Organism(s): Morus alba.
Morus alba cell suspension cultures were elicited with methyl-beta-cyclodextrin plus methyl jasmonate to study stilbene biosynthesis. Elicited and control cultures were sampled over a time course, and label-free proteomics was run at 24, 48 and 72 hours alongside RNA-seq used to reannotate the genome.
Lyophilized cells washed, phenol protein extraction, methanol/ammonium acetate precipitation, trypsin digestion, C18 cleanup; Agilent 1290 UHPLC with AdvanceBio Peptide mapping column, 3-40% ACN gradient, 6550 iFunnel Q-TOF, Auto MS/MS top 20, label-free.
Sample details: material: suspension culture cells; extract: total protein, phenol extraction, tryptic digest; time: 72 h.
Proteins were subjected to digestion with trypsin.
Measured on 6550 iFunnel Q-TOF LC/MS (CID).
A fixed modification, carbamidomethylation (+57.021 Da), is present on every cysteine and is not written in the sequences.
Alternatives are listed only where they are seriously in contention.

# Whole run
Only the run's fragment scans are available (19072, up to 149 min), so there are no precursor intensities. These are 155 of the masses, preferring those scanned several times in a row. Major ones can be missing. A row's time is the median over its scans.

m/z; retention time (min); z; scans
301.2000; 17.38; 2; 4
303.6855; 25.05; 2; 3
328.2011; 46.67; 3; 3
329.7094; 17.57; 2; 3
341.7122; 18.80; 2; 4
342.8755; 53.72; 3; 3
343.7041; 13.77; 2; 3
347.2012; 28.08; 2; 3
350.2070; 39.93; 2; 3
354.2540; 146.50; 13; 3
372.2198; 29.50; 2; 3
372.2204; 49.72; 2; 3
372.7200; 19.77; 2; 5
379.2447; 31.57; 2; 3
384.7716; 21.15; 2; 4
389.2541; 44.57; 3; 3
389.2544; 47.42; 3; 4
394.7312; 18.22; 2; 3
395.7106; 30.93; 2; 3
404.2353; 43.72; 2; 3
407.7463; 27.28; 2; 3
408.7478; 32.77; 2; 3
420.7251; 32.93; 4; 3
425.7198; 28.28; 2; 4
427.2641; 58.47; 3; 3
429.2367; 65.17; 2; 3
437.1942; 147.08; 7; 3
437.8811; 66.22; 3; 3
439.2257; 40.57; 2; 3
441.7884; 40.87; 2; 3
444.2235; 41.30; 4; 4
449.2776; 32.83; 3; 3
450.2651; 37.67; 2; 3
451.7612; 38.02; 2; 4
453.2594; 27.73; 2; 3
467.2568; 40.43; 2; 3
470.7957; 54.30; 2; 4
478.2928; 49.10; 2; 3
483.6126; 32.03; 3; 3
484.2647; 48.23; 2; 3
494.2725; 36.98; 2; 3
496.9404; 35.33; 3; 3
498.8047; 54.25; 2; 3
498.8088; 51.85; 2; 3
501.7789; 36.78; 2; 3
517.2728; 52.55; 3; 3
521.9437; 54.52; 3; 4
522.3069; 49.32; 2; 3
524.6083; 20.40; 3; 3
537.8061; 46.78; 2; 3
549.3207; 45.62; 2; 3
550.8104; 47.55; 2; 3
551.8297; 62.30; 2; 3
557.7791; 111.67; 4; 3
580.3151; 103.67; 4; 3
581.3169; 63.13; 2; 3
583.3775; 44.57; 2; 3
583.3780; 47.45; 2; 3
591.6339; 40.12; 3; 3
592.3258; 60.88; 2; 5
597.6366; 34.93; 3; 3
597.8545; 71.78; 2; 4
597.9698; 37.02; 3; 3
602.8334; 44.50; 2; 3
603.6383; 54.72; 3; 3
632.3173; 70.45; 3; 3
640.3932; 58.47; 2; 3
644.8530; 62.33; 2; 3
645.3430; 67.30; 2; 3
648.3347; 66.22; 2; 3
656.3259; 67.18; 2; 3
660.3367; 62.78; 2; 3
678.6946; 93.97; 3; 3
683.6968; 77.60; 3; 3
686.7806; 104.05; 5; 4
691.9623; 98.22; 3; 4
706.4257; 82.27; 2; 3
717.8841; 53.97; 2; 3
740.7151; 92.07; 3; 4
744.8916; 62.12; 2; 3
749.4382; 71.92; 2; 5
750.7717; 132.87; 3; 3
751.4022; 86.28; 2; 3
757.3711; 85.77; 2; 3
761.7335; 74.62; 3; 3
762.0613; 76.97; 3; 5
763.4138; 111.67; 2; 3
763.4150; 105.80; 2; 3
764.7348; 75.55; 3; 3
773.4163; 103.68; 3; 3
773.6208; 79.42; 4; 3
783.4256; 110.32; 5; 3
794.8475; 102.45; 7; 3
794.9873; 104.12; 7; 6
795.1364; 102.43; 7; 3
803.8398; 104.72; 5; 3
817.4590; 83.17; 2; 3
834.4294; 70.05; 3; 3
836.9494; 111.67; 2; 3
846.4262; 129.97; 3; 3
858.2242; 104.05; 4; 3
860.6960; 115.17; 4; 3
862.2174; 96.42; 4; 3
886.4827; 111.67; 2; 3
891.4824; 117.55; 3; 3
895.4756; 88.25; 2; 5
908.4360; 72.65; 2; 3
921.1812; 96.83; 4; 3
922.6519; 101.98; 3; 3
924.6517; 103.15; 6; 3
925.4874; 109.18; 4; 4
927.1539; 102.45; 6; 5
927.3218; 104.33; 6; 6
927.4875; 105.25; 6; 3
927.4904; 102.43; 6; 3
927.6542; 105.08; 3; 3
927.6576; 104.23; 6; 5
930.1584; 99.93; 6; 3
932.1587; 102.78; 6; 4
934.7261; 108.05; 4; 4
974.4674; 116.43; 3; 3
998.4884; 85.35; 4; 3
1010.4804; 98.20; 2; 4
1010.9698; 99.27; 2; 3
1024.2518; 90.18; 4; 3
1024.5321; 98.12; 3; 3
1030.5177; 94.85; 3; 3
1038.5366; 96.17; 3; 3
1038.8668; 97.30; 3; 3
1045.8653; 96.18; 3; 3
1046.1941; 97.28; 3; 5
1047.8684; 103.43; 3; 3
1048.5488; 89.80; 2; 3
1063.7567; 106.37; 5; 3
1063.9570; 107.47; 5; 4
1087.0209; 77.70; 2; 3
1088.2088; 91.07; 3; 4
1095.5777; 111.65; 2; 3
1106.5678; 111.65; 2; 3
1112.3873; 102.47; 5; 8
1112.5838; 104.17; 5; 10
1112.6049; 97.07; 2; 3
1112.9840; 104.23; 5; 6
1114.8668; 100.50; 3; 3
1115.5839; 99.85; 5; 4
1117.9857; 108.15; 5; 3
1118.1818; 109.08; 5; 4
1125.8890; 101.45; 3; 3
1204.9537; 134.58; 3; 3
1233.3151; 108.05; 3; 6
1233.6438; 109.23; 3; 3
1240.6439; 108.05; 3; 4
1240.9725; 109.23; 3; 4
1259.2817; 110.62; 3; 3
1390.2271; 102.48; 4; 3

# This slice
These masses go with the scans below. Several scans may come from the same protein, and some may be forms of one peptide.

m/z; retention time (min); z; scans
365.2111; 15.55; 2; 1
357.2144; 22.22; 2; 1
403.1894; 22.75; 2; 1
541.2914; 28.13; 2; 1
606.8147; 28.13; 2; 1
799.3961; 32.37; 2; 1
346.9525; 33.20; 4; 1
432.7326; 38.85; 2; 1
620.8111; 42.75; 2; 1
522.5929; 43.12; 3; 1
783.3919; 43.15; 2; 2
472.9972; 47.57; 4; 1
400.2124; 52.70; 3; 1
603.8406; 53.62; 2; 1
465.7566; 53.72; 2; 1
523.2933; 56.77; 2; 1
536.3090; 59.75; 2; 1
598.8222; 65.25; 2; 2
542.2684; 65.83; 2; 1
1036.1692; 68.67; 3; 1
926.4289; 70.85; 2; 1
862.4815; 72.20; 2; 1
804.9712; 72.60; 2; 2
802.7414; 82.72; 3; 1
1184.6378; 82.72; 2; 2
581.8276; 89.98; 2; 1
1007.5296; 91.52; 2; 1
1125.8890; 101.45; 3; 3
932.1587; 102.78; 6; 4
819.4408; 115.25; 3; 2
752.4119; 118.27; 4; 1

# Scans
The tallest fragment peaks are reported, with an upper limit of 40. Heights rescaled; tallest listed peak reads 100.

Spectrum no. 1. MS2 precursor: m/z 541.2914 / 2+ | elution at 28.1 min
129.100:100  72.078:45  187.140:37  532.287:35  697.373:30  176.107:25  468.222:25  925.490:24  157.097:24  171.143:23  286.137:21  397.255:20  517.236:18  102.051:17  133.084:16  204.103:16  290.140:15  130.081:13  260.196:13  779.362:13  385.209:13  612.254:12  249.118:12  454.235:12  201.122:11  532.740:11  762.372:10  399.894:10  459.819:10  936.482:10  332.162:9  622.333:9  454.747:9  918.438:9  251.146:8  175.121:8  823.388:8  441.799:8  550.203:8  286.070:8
Marked peaks: 129.100 a2 | 532.287 p-H2O^2 | 697.373 y5 | 925.490 y7 | 157.097 b2 | 286.137 b3 | 397.255 y3 | 260.196 y2 | 385.209 b4 | 454.235 y7-H2O^2
Match: GVEVYHHLK
Confidence in the match: 95%
Source protein: phosphopyruvate hydratase (L484_003561, W9RDF9, Morus notabilis)

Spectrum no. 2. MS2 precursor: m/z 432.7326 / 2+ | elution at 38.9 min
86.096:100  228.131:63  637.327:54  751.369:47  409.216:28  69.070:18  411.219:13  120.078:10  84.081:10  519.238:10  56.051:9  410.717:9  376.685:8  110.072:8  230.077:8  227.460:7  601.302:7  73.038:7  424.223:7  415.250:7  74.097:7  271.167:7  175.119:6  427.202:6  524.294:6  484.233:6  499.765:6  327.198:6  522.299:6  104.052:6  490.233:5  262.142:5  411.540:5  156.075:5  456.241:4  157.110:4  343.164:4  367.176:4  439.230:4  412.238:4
Marked peaks: 86.096 Imm-L/I | 228.131 b2 | 637.327 y5 | 751.369 y6 | 409.216 y3 | 120.078 Imm-F | 230.077 ND internal | 175.119 y1 | 522.299 y4 | 456.241 b4 | 343.164 b3
Match: INDLFSR
Confidence in the match: 99%
Source protein: beta-glucosidase (L484_009351, W9RE06, Morus notabilis)

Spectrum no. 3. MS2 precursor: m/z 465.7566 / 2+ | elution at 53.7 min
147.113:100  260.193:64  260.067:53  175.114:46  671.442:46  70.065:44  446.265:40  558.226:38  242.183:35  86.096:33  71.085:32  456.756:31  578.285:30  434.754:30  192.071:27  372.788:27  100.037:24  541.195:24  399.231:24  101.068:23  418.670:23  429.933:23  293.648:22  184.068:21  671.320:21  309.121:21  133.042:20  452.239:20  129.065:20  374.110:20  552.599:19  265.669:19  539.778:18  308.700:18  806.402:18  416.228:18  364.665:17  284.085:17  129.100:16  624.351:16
Marked peaks: 147.113 y1 | 260.193 y2 | 260.067 b2 | 671.442 y6 | 558.226 b5 | 242.183 y2-H2O | 86.096 Imm-L/I | 456.756 p-H2O^2 | 100.037 b1 | 541.195 b5-NH3 | 671.320 b6 | 133.042 Imm-C(cam) | 374.110 b3 | 129.100 y1-H2O
Match: (fo)-ACNALLLK
Confidence in the match: 90%
Source protein: phosphopyruvate hydratase (L484_003561, W9RDF9, Morus notabilis)

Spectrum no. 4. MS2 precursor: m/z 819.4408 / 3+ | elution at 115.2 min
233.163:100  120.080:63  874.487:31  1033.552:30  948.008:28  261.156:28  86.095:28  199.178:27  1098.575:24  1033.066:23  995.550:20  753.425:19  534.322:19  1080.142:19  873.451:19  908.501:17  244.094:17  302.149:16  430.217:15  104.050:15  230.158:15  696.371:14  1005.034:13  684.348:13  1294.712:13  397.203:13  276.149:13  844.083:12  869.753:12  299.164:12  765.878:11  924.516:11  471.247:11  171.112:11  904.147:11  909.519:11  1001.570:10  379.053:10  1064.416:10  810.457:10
Marked peaks: 233.163 a2 | 120.080 Imm-F | 874.487 y16^2 | 948.008 y17^2 | 261.156 b2 | 86.095 Imm-L/I | 1098.575 y20^2 | 1033.066 y19^2 | 995.550 y9 | 244.094 EN internal | 696.371 y6 | 1294.712 y12 | 171.112 GL internal
Match: FIMGLFENPLADLSLVNQLGHK
Confidence in the match: 90%
Source protein: beta-glucosidase (L484_009351, W9RE06, Morus notabilis)

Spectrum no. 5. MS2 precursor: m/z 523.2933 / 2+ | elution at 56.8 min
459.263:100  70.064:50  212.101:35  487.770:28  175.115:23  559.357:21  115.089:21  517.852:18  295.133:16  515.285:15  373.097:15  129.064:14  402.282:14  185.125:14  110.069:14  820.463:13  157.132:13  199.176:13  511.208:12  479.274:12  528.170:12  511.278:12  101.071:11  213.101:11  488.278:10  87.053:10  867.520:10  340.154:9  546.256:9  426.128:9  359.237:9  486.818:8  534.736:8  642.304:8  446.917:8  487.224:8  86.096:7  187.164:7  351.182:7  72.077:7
Marked peaks: 459.263 y8^2 | 70.064 Imm-P | 212.101 PN internal | 487.770 y9^2 | 175.115 y1 | 559.357 y5 | 129.064 b2 | 185.125 LA internal | 820.463 y7 | 157.132 LA-CO internal | 101.071 a2 | 340.154 b4 | 359.237 y3 | 487.224 b5 | 86.096 Imm-L/I
Match: AGPNFSLAIR
Confidence in the match: 99%
Source protein: Uncharacterized protein (L484_013688, W9R1H4, Morus notabilis)

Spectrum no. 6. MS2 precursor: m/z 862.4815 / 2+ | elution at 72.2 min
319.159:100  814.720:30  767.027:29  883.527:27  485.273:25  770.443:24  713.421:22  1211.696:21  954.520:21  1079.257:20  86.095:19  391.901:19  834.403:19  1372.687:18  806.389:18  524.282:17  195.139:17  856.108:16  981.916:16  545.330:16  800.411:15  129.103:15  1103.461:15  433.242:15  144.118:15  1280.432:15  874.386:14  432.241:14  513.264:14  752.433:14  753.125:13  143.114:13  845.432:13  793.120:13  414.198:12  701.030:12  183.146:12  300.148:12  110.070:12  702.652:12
Marked peaks: 319.159 y3 | 883.527 y9 | 485.273 a5 | 770.443 y8 | 713.421 y7 | 1211.696 y12 | 954.520 b9 | 86.095 Imm-L/I | 545.330 y5 | 432.241 y4 | 513.264 b5 | 752.433 y8-H2O | 414.198 b4
Match: AVENVNTIIGPALIGKD
Confidence in the match: 99%
Source protein: phosphopyruvate hydratase (L484_003561, W9RDF9, Morus notabilis)

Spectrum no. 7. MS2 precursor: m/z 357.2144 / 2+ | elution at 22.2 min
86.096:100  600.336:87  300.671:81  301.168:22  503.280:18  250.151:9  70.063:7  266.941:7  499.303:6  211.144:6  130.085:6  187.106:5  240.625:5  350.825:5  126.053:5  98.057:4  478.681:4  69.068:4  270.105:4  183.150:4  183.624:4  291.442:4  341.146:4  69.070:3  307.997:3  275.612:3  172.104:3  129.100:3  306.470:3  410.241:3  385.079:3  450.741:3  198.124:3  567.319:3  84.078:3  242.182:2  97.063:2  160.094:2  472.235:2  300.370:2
Marked peaks: 86.096 Imm-L/I | 600.336 y6 | 300.671 y6^2 | 503.280 y5 | 211.144 b2 | 130.085 y1-NH3 | 183.150 a2 | 341.146 PGDA internal | 567.319 b6
Match: IPGDALK
Confidence in the match: 70%
Source protein: phosphopyruvate hydratase (L484_003561, W9RDF9, Morus notabilis), if the peptide is right

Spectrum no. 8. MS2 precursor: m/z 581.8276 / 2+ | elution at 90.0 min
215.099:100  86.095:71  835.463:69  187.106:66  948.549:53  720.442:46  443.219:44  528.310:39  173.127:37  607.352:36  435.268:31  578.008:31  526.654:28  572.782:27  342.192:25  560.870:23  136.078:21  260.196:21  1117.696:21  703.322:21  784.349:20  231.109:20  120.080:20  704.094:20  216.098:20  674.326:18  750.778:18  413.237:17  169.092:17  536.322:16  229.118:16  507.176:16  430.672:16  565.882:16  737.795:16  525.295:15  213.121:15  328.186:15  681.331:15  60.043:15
Marked peaks: 215.099 b2 | 86.095 Imm-L/I | 835.463 y7 | 187.106 a2 | 948.549 y8 | 720.442 y6 | 443.219 b4 | 607.352 y5 | 435.268 y3 | 120.080 Imm-F | 413.237 LDIA internal | 536.322 y4 | 229.118 LD internal | 328.186 b3
Match: DVLDIATIFR
Confidence in the match: 99%
Source protein: ACT domain-containing protein (L484_011796, W9S3U2, Morus notabilis)

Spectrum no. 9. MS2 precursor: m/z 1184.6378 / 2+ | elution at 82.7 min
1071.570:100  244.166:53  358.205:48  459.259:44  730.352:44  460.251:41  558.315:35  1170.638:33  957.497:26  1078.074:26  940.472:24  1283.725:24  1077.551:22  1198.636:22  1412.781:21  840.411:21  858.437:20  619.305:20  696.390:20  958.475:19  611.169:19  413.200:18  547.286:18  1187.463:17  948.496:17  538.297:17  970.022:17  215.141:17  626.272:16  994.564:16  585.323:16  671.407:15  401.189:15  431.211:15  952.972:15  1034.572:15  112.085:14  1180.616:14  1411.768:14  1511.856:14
Marked peaks: 1071.570 y10 | 244.166 y2 | 358.205 y3 | 459.259 y4 | 730.352 b7 | 558.315 y5 | 1170.638 y11 | 957.497 b9 | 940.472 b9-NH3 | 1283.725 y12 | 1077.551 y20^2 | 1198.636 b11 | 1412.781 y13 iso1 | 840.411 b8-H2O | 858.437 b8 | 413.200 b4-H2O | 215.141 b2 | 671.407 y6 | 431.211 b4 | 1180.616 b11-H2O | 1411.768 y13
Match: LTSEIGEQVQIVGDDLLVTNPK
Confidence in the match: 99%
Source protein: phosphopyruvate hydratase (L484_003561, W9RDF9, Morus notabilis)

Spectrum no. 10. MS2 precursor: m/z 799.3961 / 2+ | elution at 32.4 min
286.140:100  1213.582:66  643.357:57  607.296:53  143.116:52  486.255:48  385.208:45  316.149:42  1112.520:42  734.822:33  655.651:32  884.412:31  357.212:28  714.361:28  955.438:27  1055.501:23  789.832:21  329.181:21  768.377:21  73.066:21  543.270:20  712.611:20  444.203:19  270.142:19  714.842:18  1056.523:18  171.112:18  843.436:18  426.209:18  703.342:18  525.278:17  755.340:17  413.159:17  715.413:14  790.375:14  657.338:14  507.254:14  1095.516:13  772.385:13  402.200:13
Marked peaks: 286.140 b3 | 1213.582 y12 | 643.357 y6 | 607.296 y12^2 | 143.116 a2 | 486.255 b5 | 385.208 b4 | 316.149 DVT internal | 1112.520 y11 | 884.412 b9 | 357.212 a4 | 955.438 b10 | 1055.501 y10 | 543.270 b6 | 171.112 b2 | 843.436 y8 | 790.375 p-H2O^2 | 1095.516 y11-NH3
Match: AVDVTGPDEAPVQGSR
Confidence in the match: 99%
Source protein: Glycine-rich protein 2b (L484_024979, W9QKF3, Morus notabilis)

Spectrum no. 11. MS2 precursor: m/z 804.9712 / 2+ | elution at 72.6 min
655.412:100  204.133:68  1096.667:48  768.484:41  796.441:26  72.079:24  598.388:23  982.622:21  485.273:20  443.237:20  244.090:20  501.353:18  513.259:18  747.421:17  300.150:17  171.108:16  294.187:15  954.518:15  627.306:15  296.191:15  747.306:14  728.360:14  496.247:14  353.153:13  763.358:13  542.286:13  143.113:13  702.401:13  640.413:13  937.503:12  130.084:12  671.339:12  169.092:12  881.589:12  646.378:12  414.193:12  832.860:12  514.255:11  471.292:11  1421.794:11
Compared with scan 6, the neutral mass is about 115.02 Da lighter. The peaks in common include scan 6's b4, b5 and b9. Shifted by that mass: that scan's y3 to 204.133 (y2 here), y7 to 598.388 (y6 here), y8 to 655.412 (y7 here), y12 to 1096.667 (y11 here).
Marked peaks: 655.412 y7 | 204.133 y2 | 1096.667 y11 | 768.484 y8 | 796.441 p-NH3^2 | 72.079 Imm-V | 598.388 y6 | 982.622 y10 | 244.090 EN internal | 513.259 b5 | 300.150 b3 | 171.108 b2 | 954.518 b9 | 627.306 b6 | 728.360 b7 | 496.247 b5-NH3 | 937.503 b9-NH3 | 130.084 y1-NH3 | 881.589 y9 | 646.378 y13-H2O^2 | 414.193 b4 | 1421.794 y14-NH3
Match: AVENVNTIIGPALIGK
Confidence in the match: 99%
Source protein: phosphopyruvate hydratase (L484_003561, W9RDF9, Morus notabilis)

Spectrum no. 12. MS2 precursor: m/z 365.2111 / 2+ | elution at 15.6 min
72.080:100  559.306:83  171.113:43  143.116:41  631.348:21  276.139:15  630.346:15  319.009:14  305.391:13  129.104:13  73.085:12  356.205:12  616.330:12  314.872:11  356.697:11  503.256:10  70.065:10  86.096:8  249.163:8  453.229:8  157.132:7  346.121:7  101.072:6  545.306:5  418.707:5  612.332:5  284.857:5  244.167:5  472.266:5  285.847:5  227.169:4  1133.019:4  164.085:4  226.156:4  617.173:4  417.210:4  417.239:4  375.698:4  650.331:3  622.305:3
Marked peaks: 72.080 Imm-V | 559.306 y5 | 171.113 b2 | 143.116 a2 | 630.346 y6 | 73.085 Imm-V iso1 | 356.205 p-H2O^2 | 356.697 p-NH3^2 | 70.065 Imm-P | 86.096 Imm-L/I | 612.332 y6-H2O | 244.167 y2 | 226.156 y2-H2O
Match: VASDLPK
Confidence in the match: 85%
Source protein: Elongation factor 2 (L484_016271, W9R0F3, Morus notabilis)

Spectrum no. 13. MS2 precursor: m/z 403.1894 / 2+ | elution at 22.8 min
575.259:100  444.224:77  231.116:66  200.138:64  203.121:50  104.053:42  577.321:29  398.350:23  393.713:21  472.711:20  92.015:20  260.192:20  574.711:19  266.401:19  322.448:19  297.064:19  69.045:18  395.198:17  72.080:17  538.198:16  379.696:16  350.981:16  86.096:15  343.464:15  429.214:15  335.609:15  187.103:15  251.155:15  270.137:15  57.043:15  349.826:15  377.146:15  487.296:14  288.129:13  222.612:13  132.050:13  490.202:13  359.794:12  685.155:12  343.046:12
Marked peaks: 575.259 y5 | 444.224 y4 | 231.116 b2 | 203.121 a2 | 104.053 Imm-M | 72.080 Imm-V | 288.129 y5^2 | 222.612 y4^2
Match: MVMPGDR
Confidence in the match: 65%
Source protein: Elongation factor Tu (L484_001831, W9S434, Morus notabilis), if the peptide is right

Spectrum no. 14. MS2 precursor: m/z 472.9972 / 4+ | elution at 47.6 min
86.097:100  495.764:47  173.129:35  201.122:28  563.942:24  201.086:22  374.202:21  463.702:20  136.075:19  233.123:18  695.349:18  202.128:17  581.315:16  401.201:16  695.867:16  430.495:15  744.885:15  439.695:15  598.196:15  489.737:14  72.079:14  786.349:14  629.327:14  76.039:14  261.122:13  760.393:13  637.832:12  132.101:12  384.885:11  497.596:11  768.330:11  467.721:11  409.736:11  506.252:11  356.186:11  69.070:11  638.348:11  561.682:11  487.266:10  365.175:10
Marked peaks: no ion series assigned
Match: no reliable match

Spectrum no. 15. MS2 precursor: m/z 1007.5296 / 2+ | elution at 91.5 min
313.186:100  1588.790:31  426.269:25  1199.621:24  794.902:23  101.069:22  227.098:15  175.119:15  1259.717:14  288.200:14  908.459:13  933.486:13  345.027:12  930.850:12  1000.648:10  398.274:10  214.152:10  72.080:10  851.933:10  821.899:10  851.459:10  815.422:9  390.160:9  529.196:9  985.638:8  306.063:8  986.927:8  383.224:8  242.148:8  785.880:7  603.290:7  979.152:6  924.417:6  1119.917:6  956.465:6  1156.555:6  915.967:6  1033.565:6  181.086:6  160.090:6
Marked peaks: 313.186 b3 | 1588.790 y14 | 426.269 b4 | 1199.621 y11 | 794.902 y14^2 | 101.069 Imm-Q | 175.119 y1 | 288.200 y2 | 398.274 a4 | 214.152 LQ-CO internal | 72.080 Imm-V | 815.422 b7 | 242.148 LQ internal | 785.880 y14-H2O^2
Match: ALQLPEYPDAAELESVLR
Confidence in the match: 90%
Source protein: Phospho-2-dehydro-3-deoxyheptonate aldolase (L484_012737, W9RWI1, Morus notabilis)

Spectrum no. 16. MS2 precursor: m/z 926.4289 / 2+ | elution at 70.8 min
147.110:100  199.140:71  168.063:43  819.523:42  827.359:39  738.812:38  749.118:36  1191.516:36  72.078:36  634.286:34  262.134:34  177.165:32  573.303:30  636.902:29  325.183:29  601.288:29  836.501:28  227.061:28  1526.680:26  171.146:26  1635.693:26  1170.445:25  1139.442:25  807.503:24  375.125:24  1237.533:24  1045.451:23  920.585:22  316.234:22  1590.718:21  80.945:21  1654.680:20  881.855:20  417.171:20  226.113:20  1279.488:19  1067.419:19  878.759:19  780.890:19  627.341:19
Marked peaks: 147.110 y1 | 827.359 y15^2 | 72.078 Imm-V | 171.146 a2 | 1635.693 y15-H2O | 1045.451 y9 | 1590.718 b15
Match: VVIGMDVAASEFYGEDK with a sodium ion in place of a proton (+21.982 Da) (unlocalised)
Confidence in the match: 40%
Source protein: phosphopyruvate hydratase (L484_003561, W9RDF9, Morus notabilis), if the peptide is right

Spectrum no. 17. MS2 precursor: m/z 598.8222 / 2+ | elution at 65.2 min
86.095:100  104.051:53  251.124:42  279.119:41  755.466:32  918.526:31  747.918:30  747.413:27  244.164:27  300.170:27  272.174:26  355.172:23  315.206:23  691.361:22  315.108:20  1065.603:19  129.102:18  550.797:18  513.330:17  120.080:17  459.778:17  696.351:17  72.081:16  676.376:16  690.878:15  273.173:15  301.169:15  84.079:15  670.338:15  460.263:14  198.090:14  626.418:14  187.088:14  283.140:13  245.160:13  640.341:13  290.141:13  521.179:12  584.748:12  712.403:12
Marked peaks: 86.095 Imm-L/I | 104.051 Imm-M | 251.124 a2 | 279.119 b2 | 755.466 y7 | 918.526 y8 | 244.164 y2 | 315.206 y3 | 1065.603 y9 | 129.102 y1-H2O | 513.330 y5 | 120.080 Imm-F | 72.081 Imm-V | 626.418 y6
Match: MFYEIVVAPK
Confidence in the match: 99%
Source protein: Bifunctional purine biosynthesis protein PurH (L484_015524, W9RJE8, Morus notabilis)

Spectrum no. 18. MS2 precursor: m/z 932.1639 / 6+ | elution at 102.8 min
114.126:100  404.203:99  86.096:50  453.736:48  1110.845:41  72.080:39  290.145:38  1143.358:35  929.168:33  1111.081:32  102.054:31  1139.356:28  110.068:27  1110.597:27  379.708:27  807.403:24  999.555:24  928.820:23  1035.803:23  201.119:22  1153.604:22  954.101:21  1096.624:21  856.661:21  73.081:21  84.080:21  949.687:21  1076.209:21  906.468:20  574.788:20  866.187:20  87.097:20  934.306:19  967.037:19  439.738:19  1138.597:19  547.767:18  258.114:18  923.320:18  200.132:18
Marked peaks: no ion series assigned
Match: unassigned

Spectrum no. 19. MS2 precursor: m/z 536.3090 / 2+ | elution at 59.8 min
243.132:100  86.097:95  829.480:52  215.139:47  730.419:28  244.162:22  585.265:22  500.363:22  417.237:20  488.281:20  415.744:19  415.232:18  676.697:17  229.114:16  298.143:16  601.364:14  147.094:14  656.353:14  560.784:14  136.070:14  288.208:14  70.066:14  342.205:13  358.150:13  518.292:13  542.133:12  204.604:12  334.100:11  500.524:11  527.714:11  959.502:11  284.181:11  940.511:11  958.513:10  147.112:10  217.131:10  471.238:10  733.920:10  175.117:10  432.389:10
Marked peaks: 243.132 b2 | 86.097 Imm-L/I | 829.480 y7 | 215.139 a2 | 730.419 y6 | 417.237 y3 | 488.281 y4 | 601.364 y5 | 288.208 y2 | 342.205 b3 | 940.511 y8-H2O | 958.513 y8 | 471.238 b4 | 175.117 y1
Match: LEVELAELR
Confidence in the match: 99%
Source protein: Acyl-CoA-binding domain-containing protein (L484_002545, W9S9Z2, Morus notabilis)

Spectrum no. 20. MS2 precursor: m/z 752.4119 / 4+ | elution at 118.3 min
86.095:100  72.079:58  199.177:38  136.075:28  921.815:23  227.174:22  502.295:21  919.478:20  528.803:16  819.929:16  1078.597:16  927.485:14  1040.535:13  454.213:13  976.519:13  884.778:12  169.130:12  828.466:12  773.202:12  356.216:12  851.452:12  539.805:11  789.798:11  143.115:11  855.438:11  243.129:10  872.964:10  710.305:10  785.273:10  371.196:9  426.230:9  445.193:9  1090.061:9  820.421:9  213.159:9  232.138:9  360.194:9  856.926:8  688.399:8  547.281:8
Marked peaks: 86.095 Imm-L/I | 72.079 Imm-V | 199.177 a2 | 136.075 Imm-Y | 227.174 b2 | 502.295 y4 | 919.478 y17^2 | 819.929 y15^2 | 1078.597 y10 | 1040.535 y19^2 | 828.466 b7 | 356.216 b3 | 851.452 y7 | 539.805 y10^2 | 855.438 y16^2 | 426.230 y7^2 | 1090.061 y20^2 | 213.159 LV internal | 688.399 y6
Match: LLEPVYLVEIQAPEQALGGIYSVLNQK plus a sodium ion in place of a proton (+21.982 Da), site not determined
Confidence in the match: 40%
Source protein: Elongation factor 2 (L484_016271, W9R0F3, Morus notabilis), if the peptide is right

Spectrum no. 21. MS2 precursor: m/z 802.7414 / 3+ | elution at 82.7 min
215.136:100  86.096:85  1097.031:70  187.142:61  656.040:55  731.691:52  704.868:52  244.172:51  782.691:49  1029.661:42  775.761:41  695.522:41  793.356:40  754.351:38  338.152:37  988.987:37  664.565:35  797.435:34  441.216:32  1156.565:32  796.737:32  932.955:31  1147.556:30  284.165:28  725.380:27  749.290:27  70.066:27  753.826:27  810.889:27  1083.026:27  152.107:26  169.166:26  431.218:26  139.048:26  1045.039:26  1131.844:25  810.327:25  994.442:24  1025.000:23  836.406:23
Marked peaks: no ion series assigned
Match: no confident match

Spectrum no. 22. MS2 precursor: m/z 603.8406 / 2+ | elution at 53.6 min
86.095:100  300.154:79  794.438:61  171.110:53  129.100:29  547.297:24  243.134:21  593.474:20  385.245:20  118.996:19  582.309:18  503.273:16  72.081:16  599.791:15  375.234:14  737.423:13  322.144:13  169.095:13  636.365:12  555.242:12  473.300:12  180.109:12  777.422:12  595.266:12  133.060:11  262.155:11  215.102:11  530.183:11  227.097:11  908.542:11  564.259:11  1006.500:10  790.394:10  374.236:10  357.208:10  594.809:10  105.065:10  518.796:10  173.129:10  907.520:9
Marked peaks: 86.095 Imm-L/I | 300.154 b3 | 794.438 y7 | 171.110 b2 | 129.100 y1-H2O | 547.297 y10^2 | 243.134 EL internal | 72.081 Imm-V | 737.423 y6 | 636.365 y5 | 473.300 y4 | 777.422 y7-NH3 | 374.236 y3 | 357.208 y3-NH3 | 518.796 y9^2 | 907.520 y8
Match: LGELGTYVLNK
Confidence in the match: 99%
Source protein: ferroxidase (L484_022224, W9R035, Morus notabilis)

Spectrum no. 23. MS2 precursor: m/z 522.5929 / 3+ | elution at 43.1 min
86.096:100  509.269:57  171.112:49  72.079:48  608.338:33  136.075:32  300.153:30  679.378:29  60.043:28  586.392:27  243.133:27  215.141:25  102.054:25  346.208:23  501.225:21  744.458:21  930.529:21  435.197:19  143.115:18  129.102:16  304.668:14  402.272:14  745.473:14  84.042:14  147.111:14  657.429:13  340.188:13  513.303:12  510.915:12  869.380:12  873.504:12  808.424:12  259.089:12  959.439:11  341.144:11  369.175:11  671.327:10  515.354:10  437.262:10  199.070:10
Marked peaks: 86.096 Imm-L/I | 509.269 y5 | 72.079 Imm-V | 608.338 y6 | 136.075 Imm-Y | 679.378 y7 | 60.043 Imm-S | 243.133 b2 | 215.141 a2 | 102.054 Imm-E | 346.208 y4 | 501.225 b4 | 129.102 y1-H2O | 304.668 y6^2 | 147.111 y1 | 340.188 y7^2 | 869.380 b8-H2O | 808.424 y8 | 671.327 b6
Match: IEEELGSEAVYAGAK
Confidence in the match: 99%
Source protein: phosphopyruvate hydratase (L484_003561, W9RDF9, Morus notabilis)
Probable co-eluting peptide: LGESAAIAAIK [z=2] - 171.112 b2 | 300.153 b3 | 402.272 y4 | 515.354 y5 | 586.392 y6 | 657.429 y7 | 744.458 y8 | 873.504 y9 | 930.529 y10

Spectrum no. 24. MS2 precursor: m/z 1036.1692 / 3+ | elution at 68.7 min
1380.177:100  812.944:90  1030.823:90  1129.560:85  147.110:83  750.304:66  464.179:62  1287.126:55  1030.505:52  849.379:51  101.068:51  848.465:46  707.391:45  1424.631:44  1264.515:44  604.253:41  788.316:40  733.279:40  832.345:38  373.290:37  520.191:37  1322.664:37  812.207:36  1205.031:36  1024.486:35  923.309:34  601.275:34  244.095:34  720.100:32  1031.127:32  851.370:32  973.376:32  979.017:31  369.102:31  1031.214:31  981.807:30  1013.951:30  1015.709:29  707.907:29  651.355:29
Marked peaks: 812.944 y14^2 | 1129.560 y21^2 | 147.110 y1 | 750.304 b7 | 464.179 b4 | 1030.505 p-NH3^3 | 849.379 b8 | 848.465 y15^2 | 707.391 y12^2 | 1264.515 b13 | 733.279 b7-NH3 | 832.345 b8-NH3 | 979.017 y18^2 | 981.807 y28^3
Match: YGQDATNVGDEGGFAPNIQENKEGLELLK
Confidence in the match: 90%
Source protein: phosphopyruvate hydratase (L484_003561, W9RDF9, Morus notabilis)

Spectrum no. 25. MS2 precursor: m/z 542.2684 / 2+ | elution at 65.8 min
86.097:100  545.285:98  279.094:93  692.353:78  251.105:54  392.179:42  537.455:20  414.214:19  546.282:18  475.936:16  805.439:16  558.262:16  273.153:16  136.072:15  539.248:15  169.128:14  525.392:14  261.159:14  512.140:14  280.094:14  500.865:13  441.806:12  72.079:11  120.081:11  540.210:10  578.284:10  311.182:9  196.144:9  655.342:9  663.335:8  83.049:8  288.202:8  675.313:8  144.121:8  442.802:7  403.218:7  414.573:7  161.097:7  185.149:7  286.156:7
Marked peaks: 86.097 Imm-L/I | 545.285 y4 | 279.094 b2 | 692.353 y5 | 251.105 a2 | 392.179 b3 | 805.439 y6 | 539.248 b4 | 261.159 IF internal | 120.081 Imm-F | 288.202 y2 | 403.218 y6^2
Match: DYIFPCLR
Confidence in the match: 95%
Source protein: argininosuccinate synthase (L484_002180, W9S1K2, Morus notabilis)

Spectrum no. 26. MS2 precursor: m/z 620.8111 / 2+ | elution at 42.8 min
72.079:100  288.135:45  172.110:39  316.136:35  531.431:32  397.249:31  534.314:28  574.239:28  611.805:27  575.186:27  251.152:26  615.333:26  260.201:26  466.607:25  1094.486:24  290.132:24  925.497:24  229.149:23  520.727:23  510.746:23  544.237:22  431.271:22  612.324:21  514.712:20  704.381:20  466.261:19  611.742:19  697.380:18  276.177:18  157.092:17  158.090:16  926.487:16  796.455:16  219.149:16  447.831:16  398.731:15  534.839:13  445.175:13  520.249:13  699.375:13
Against scan 1, the neutral mass is about 159.04 Da heavier. The peaks in common include scan 1's y2, y3, y5 and y7. Moved by the same mass: scan 1's b2 to 316.136 (b3 here), b3 to 445.175 (b4 here), b4 to 544.237 (b5 here).
Marked peaks: 72.079 Imm-V | 288.135 a3 | 316.136 b3 | 397.249 y3 | 534.314 y4 | 611.805 p-H2O^2 | 251.152 HL internal | 260.201 y2 | 925.497 y7 | 544.237 b5 | 697.380 y5 | 796.455 y6 | 398.731 y6^2 | 445.175 b4
Match: (fo)-MGVEVYHHLK
Confidence in the match: 90%
Source protein: phosphopyruvate hydratase (L484_003561, W9RDF9, Morus notabilis)

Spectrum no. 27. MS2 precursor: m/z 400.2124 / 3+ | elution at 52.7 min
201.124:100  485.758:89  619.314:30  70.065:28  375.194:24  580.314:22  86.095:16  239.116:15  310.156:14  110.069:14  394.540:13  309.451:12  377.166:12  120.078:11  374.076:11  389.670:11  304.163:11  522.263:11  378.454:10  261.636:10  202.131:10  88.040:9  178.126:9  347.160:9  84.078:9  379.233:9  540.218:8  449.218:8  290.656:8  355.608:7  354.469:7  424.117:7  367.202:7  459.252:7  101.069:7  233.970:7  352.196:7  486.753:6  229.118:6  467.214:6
Marked peaks: 201.124 a2 | 485.758 y8^2 | 619.314 y5 | 70.065 Imm-P | 375.194 y3 | 580.314 b5 | 86.095 Imm-L/I | 310.156 y5^2 | 110.069 Imm-H | 394.540 p-NH3^3 | 120.078 Imm-F | 304.163 y2 | 522.263 y4 | 261.636 y4^2 | 88.040 a1 | 449.218 b4-H2O | 290.656 b5^2 | 352.196 ITH internal | 229.118 b2 | 467.214 b4
Match: DITHLPFAER
Confidence in the match: 99%
Source protein: ACT domain-containing protein (L484_011796, W9S3U2, Morus notabilis)

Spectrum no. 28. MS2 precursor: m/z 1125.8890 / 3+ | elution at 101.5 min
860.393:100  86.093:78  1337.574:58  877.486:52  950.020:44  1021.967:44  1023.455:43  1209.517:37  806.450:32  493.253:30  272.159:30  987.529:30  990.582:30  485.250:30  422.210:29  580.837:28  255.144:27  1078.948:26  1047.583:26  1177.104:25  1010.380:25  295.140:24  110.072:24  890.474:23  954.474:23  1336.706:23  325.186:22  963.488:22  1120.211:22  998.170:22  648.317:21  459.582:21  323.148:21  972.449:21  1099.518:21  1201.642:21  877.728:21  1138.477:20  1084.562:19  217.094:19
Marked peaks: no ion series assigned
Match: none found

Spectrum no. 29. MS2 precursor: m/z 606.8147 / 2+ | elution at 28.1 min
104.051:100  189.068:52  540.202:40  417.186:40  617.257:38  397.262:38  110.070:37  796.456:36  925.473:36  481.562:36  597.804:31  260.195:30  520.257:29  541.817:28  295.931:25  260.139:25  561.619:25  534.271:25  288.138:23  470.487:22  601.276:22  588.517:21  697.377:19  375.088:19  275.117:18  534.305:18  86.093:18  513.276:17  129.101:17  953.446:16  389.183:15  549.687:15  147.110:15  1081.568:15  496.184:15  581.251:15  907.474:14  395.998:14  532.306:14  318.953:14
Against scan 26, this peptide measures about 27.99 Da lighter. The peaks in common include that scan's y2, y4, y5 and y6. Moved by the same mass: that scan's b3 to 288.138, b4 to 417.186.
Marked peaks: 104.051 Imm-M | 189.068 b2 | 417.186 b4 | 397.262 y3 | 110.070 Imm-H | 796.456 y6 | 925.473 y7 | 597.804 p-H2O^2 | 260.195 y2 | 260.139 a3 | 288.138 b3 | 697.377 y5 | 534.305 y4 | 86.093 Imm-L/I | 129.101 y1-H2O | 953.446 b8 | 389.183 a4 | 1081.568 y9 | 907.474 y7-H2O
Match: MGVEVYHHLK
Confidence in the match: 99%
Source protein: phosphopyruvate hydratase (L484_003561, W9RDF9, Morus notabilis)

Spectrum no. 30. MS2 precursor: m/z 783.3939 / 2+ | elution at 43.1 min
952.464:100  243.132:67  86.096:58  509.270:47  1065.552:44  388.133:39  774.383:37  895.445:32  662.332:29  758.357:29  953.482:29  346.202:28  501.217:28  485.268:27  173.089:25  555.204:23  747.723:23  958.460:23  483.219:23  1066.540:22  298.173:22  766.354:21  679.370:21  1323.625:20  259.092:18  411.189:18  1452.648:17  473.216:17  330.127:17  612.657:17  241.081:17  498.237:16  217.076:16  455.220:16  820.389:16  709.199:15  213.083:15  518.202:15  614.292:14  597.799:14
Same neutral mass as scan 23, at another charge and at about the same time. Shared peaks include scan 23's b2, b4, y4, y5 and y7.
Marked peaks: 952.464 y10 | 243.132 b2 | 86.096 Imm-L/I | 509.270 y5 | 1065.552 y11 | 388.133 EEE internal | 774.383 p-H2O^2 | 895.445 y9 | 662.332 y13^2 | 758.357 b7 | 346.202 y4 | 501.217 b4 | 679.370 y7 | 1323.625 y13 | 259.092 EE internal | 1452.648 y14 | 241.081 EE-H2O internal | 614.292 b5 | 597.799 y12^2
Match: IEEELGSEAVYAGAK
Confidence in the match: 99%
Source protein: phosphopyruvate hydratase (L484_003561, W9RDF9, Morus notabilis)

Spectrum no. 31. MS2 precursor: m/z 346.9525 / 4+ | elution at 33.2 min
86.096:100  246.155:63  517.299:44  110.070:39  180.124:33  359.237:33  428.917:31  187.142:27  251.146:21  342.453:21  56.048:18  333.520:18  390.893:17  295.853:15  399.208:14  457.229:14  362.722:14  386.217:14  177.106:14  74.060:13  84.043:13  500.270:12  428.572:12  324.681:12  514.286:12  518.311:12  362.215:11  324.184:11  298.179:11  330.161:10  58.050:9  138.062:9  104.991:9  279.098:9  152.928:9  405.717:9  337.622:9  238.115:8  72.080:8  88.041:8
Marked peaks: 86.096 Imm-L/I | 246.155 y2 | 517.299 y10^2 | 110.070 Imm-H | 180.124 y3^2 | 359.237 y3 | 187.142 a2 | 342.453 p-H2O^4 | 390.893 y11^3 | 457.229 b9^2 | 74.060 a1 | 362.215 y7^2 | 72.080 Imm-V
Match: TLHPNVHGGILAR
Confidence in the match: 98%
Source protein: Bifunctional purine biosynthesis protein PurH (L484_015524, W9RJE8, Morus notabilis)

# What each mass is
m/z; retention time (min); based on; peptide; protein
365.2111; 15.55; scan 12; VASDLPK; Elongation factor 2 (W9R0F3)
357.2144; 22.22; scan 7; IPGDALK (uncertain); phosphopyruvate hydratase (W9RDF9), if the peptide is right
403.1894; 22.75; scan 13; MVMPGDR (uncertain); Elongation factor Tu (W9S434), if the peptide is right
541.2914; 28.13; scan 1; GVEVYHHLK; phosphopyruvate hydratase (W9RDF9)
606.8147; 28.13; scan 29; MGVEVYHHLK; phosphopyruvate hydratase (W9RDF9)
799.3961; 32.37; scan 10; AVDVTGPDEAPVQGSR; Glycine-rich protein 2b (W9QKF3)
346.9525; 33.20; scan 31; TLHPNVHGGILAR; Bifunctional purine biosynthesis protein PurH (W9RJE8)
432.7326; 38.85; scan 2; INDLFSR; beta-glucosidase (W9RE06)
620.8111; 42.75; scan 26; (fo)-MGVEVYHHLK; phosphopyruvate hydratase (W9RDF9)
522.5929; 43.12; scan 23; IEEELGSEAVYAGAK; phosphopyruvate hydratase (W9RDF9)
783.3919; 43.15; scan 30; IEEELGSEAVYAGAK; phosphopyruvate hydratase (W9RDF9)
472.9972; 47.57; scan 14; unlabelled; -
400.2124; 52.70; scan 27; DITHLPFAER; ACT domain-containing protein (W9S3U2)
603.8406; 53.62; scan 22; LGELGTYVLNK; ferroxidase (W9R035)
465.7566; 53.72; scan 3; (fo)-ACNALLLK; phosphopyruvate hydratase (W9RDF9)
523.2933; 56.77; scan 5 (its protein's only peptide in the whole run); AGPNFSLAIR; Uncharacterized protein (W9R1H4) (rests on one peptide)
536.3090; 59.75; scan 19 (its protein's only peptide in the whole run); LEVELAELR; Acyl-CoA-binding domain-containing protein (W9S9Z2) (rests on one peptide)
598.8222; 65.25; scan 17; MFYEIVVAPK; Bifunctional purine biosynthesis protein PurH (W9RJE8)
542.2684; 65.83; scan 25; DYIFPCLR; argininosuccinate synthase (W9S1K2)
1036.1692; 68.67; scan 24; YGQDATNVGDEGGFAPNIQENKEGLELLK; phosphopyruvate hydratase (W9RDF9)
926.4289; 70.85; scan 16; VVIGMDVAASEFYGEDK with a sodium ion in place of a proton (+21.982 Da); the site is not settled (only a guess); phosphopyruvate hydratase (W9RDF9), if the peptide is right
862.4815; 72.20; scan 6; AVENVNTIIGPALIGKD; phosphopyruvate hydratase (W9RDF9)
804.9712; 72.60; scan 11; AVENVNTIIGPALIGK; phosphopyruvate hydratase (W9RDF9)
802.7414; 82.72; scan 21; unlabelled; -
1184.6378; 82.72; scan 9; LTSEIGEQVQIVGDDLLVTNPK; phosphopyruvate hydratase (W9RDF9)
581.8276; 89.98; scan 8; DVLDIATIFR; ACT domain-containing protein (W9S3U2)
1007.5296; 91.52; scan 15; ALQLPEYPDAAELESVLR; Phospho-2-dehydro-3-deoxyheptonate aldolase (W9RWI1)
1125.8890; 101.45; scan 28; unlabelled; -
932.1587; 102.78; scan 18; unlabelled; -
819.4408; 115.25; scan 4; FIMGLFENPLADLSLVNQLGHK; beta-glucosidase (W9RE06)
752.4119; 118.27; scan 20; LLEPVYLVEIQAPEQALGGIYSVLNQK, carrying a sodium ion in place of a proton (+21.982 Da) at an undetermined site (only a guess); Elongation factor 2 (W9R0F3), if the peptide is right

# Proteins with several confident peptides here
- Scans 1, 3, 6, 9, 11, 23, 24, 26, 29 and 30: 8 peptides of phosphopyruvate hydratase (L484_003561, W9RDF9, Morus notabilis). These scans cover residues 66-82, 189-198, 205-233, 314-335, 345-352 and 422-436 of its 444 residues. Scans 7 and 16 may belong here too.
- Scans 2 and 4: 2 peptides of beta-glucosidase (L484_009351, W9RE06, Morus notabilis). These scans cover residues 60-66 and 371-392 of its 620 residues.
- Scans 8 and 27: 2 peptides of ACT domain-containing protein (L484_011796, W9S3U2, Morus notabilis). These scans cover residues 413-422 and 438-447 of its 512 residues.
- Scans 17 and 31: 2 peptides of Bifunctional purine biosynthesis protein PurH (L484_015524, W9RJE8, Morus notabilis). These scans cover residues 126-138 and 398-407 of its 587 residues.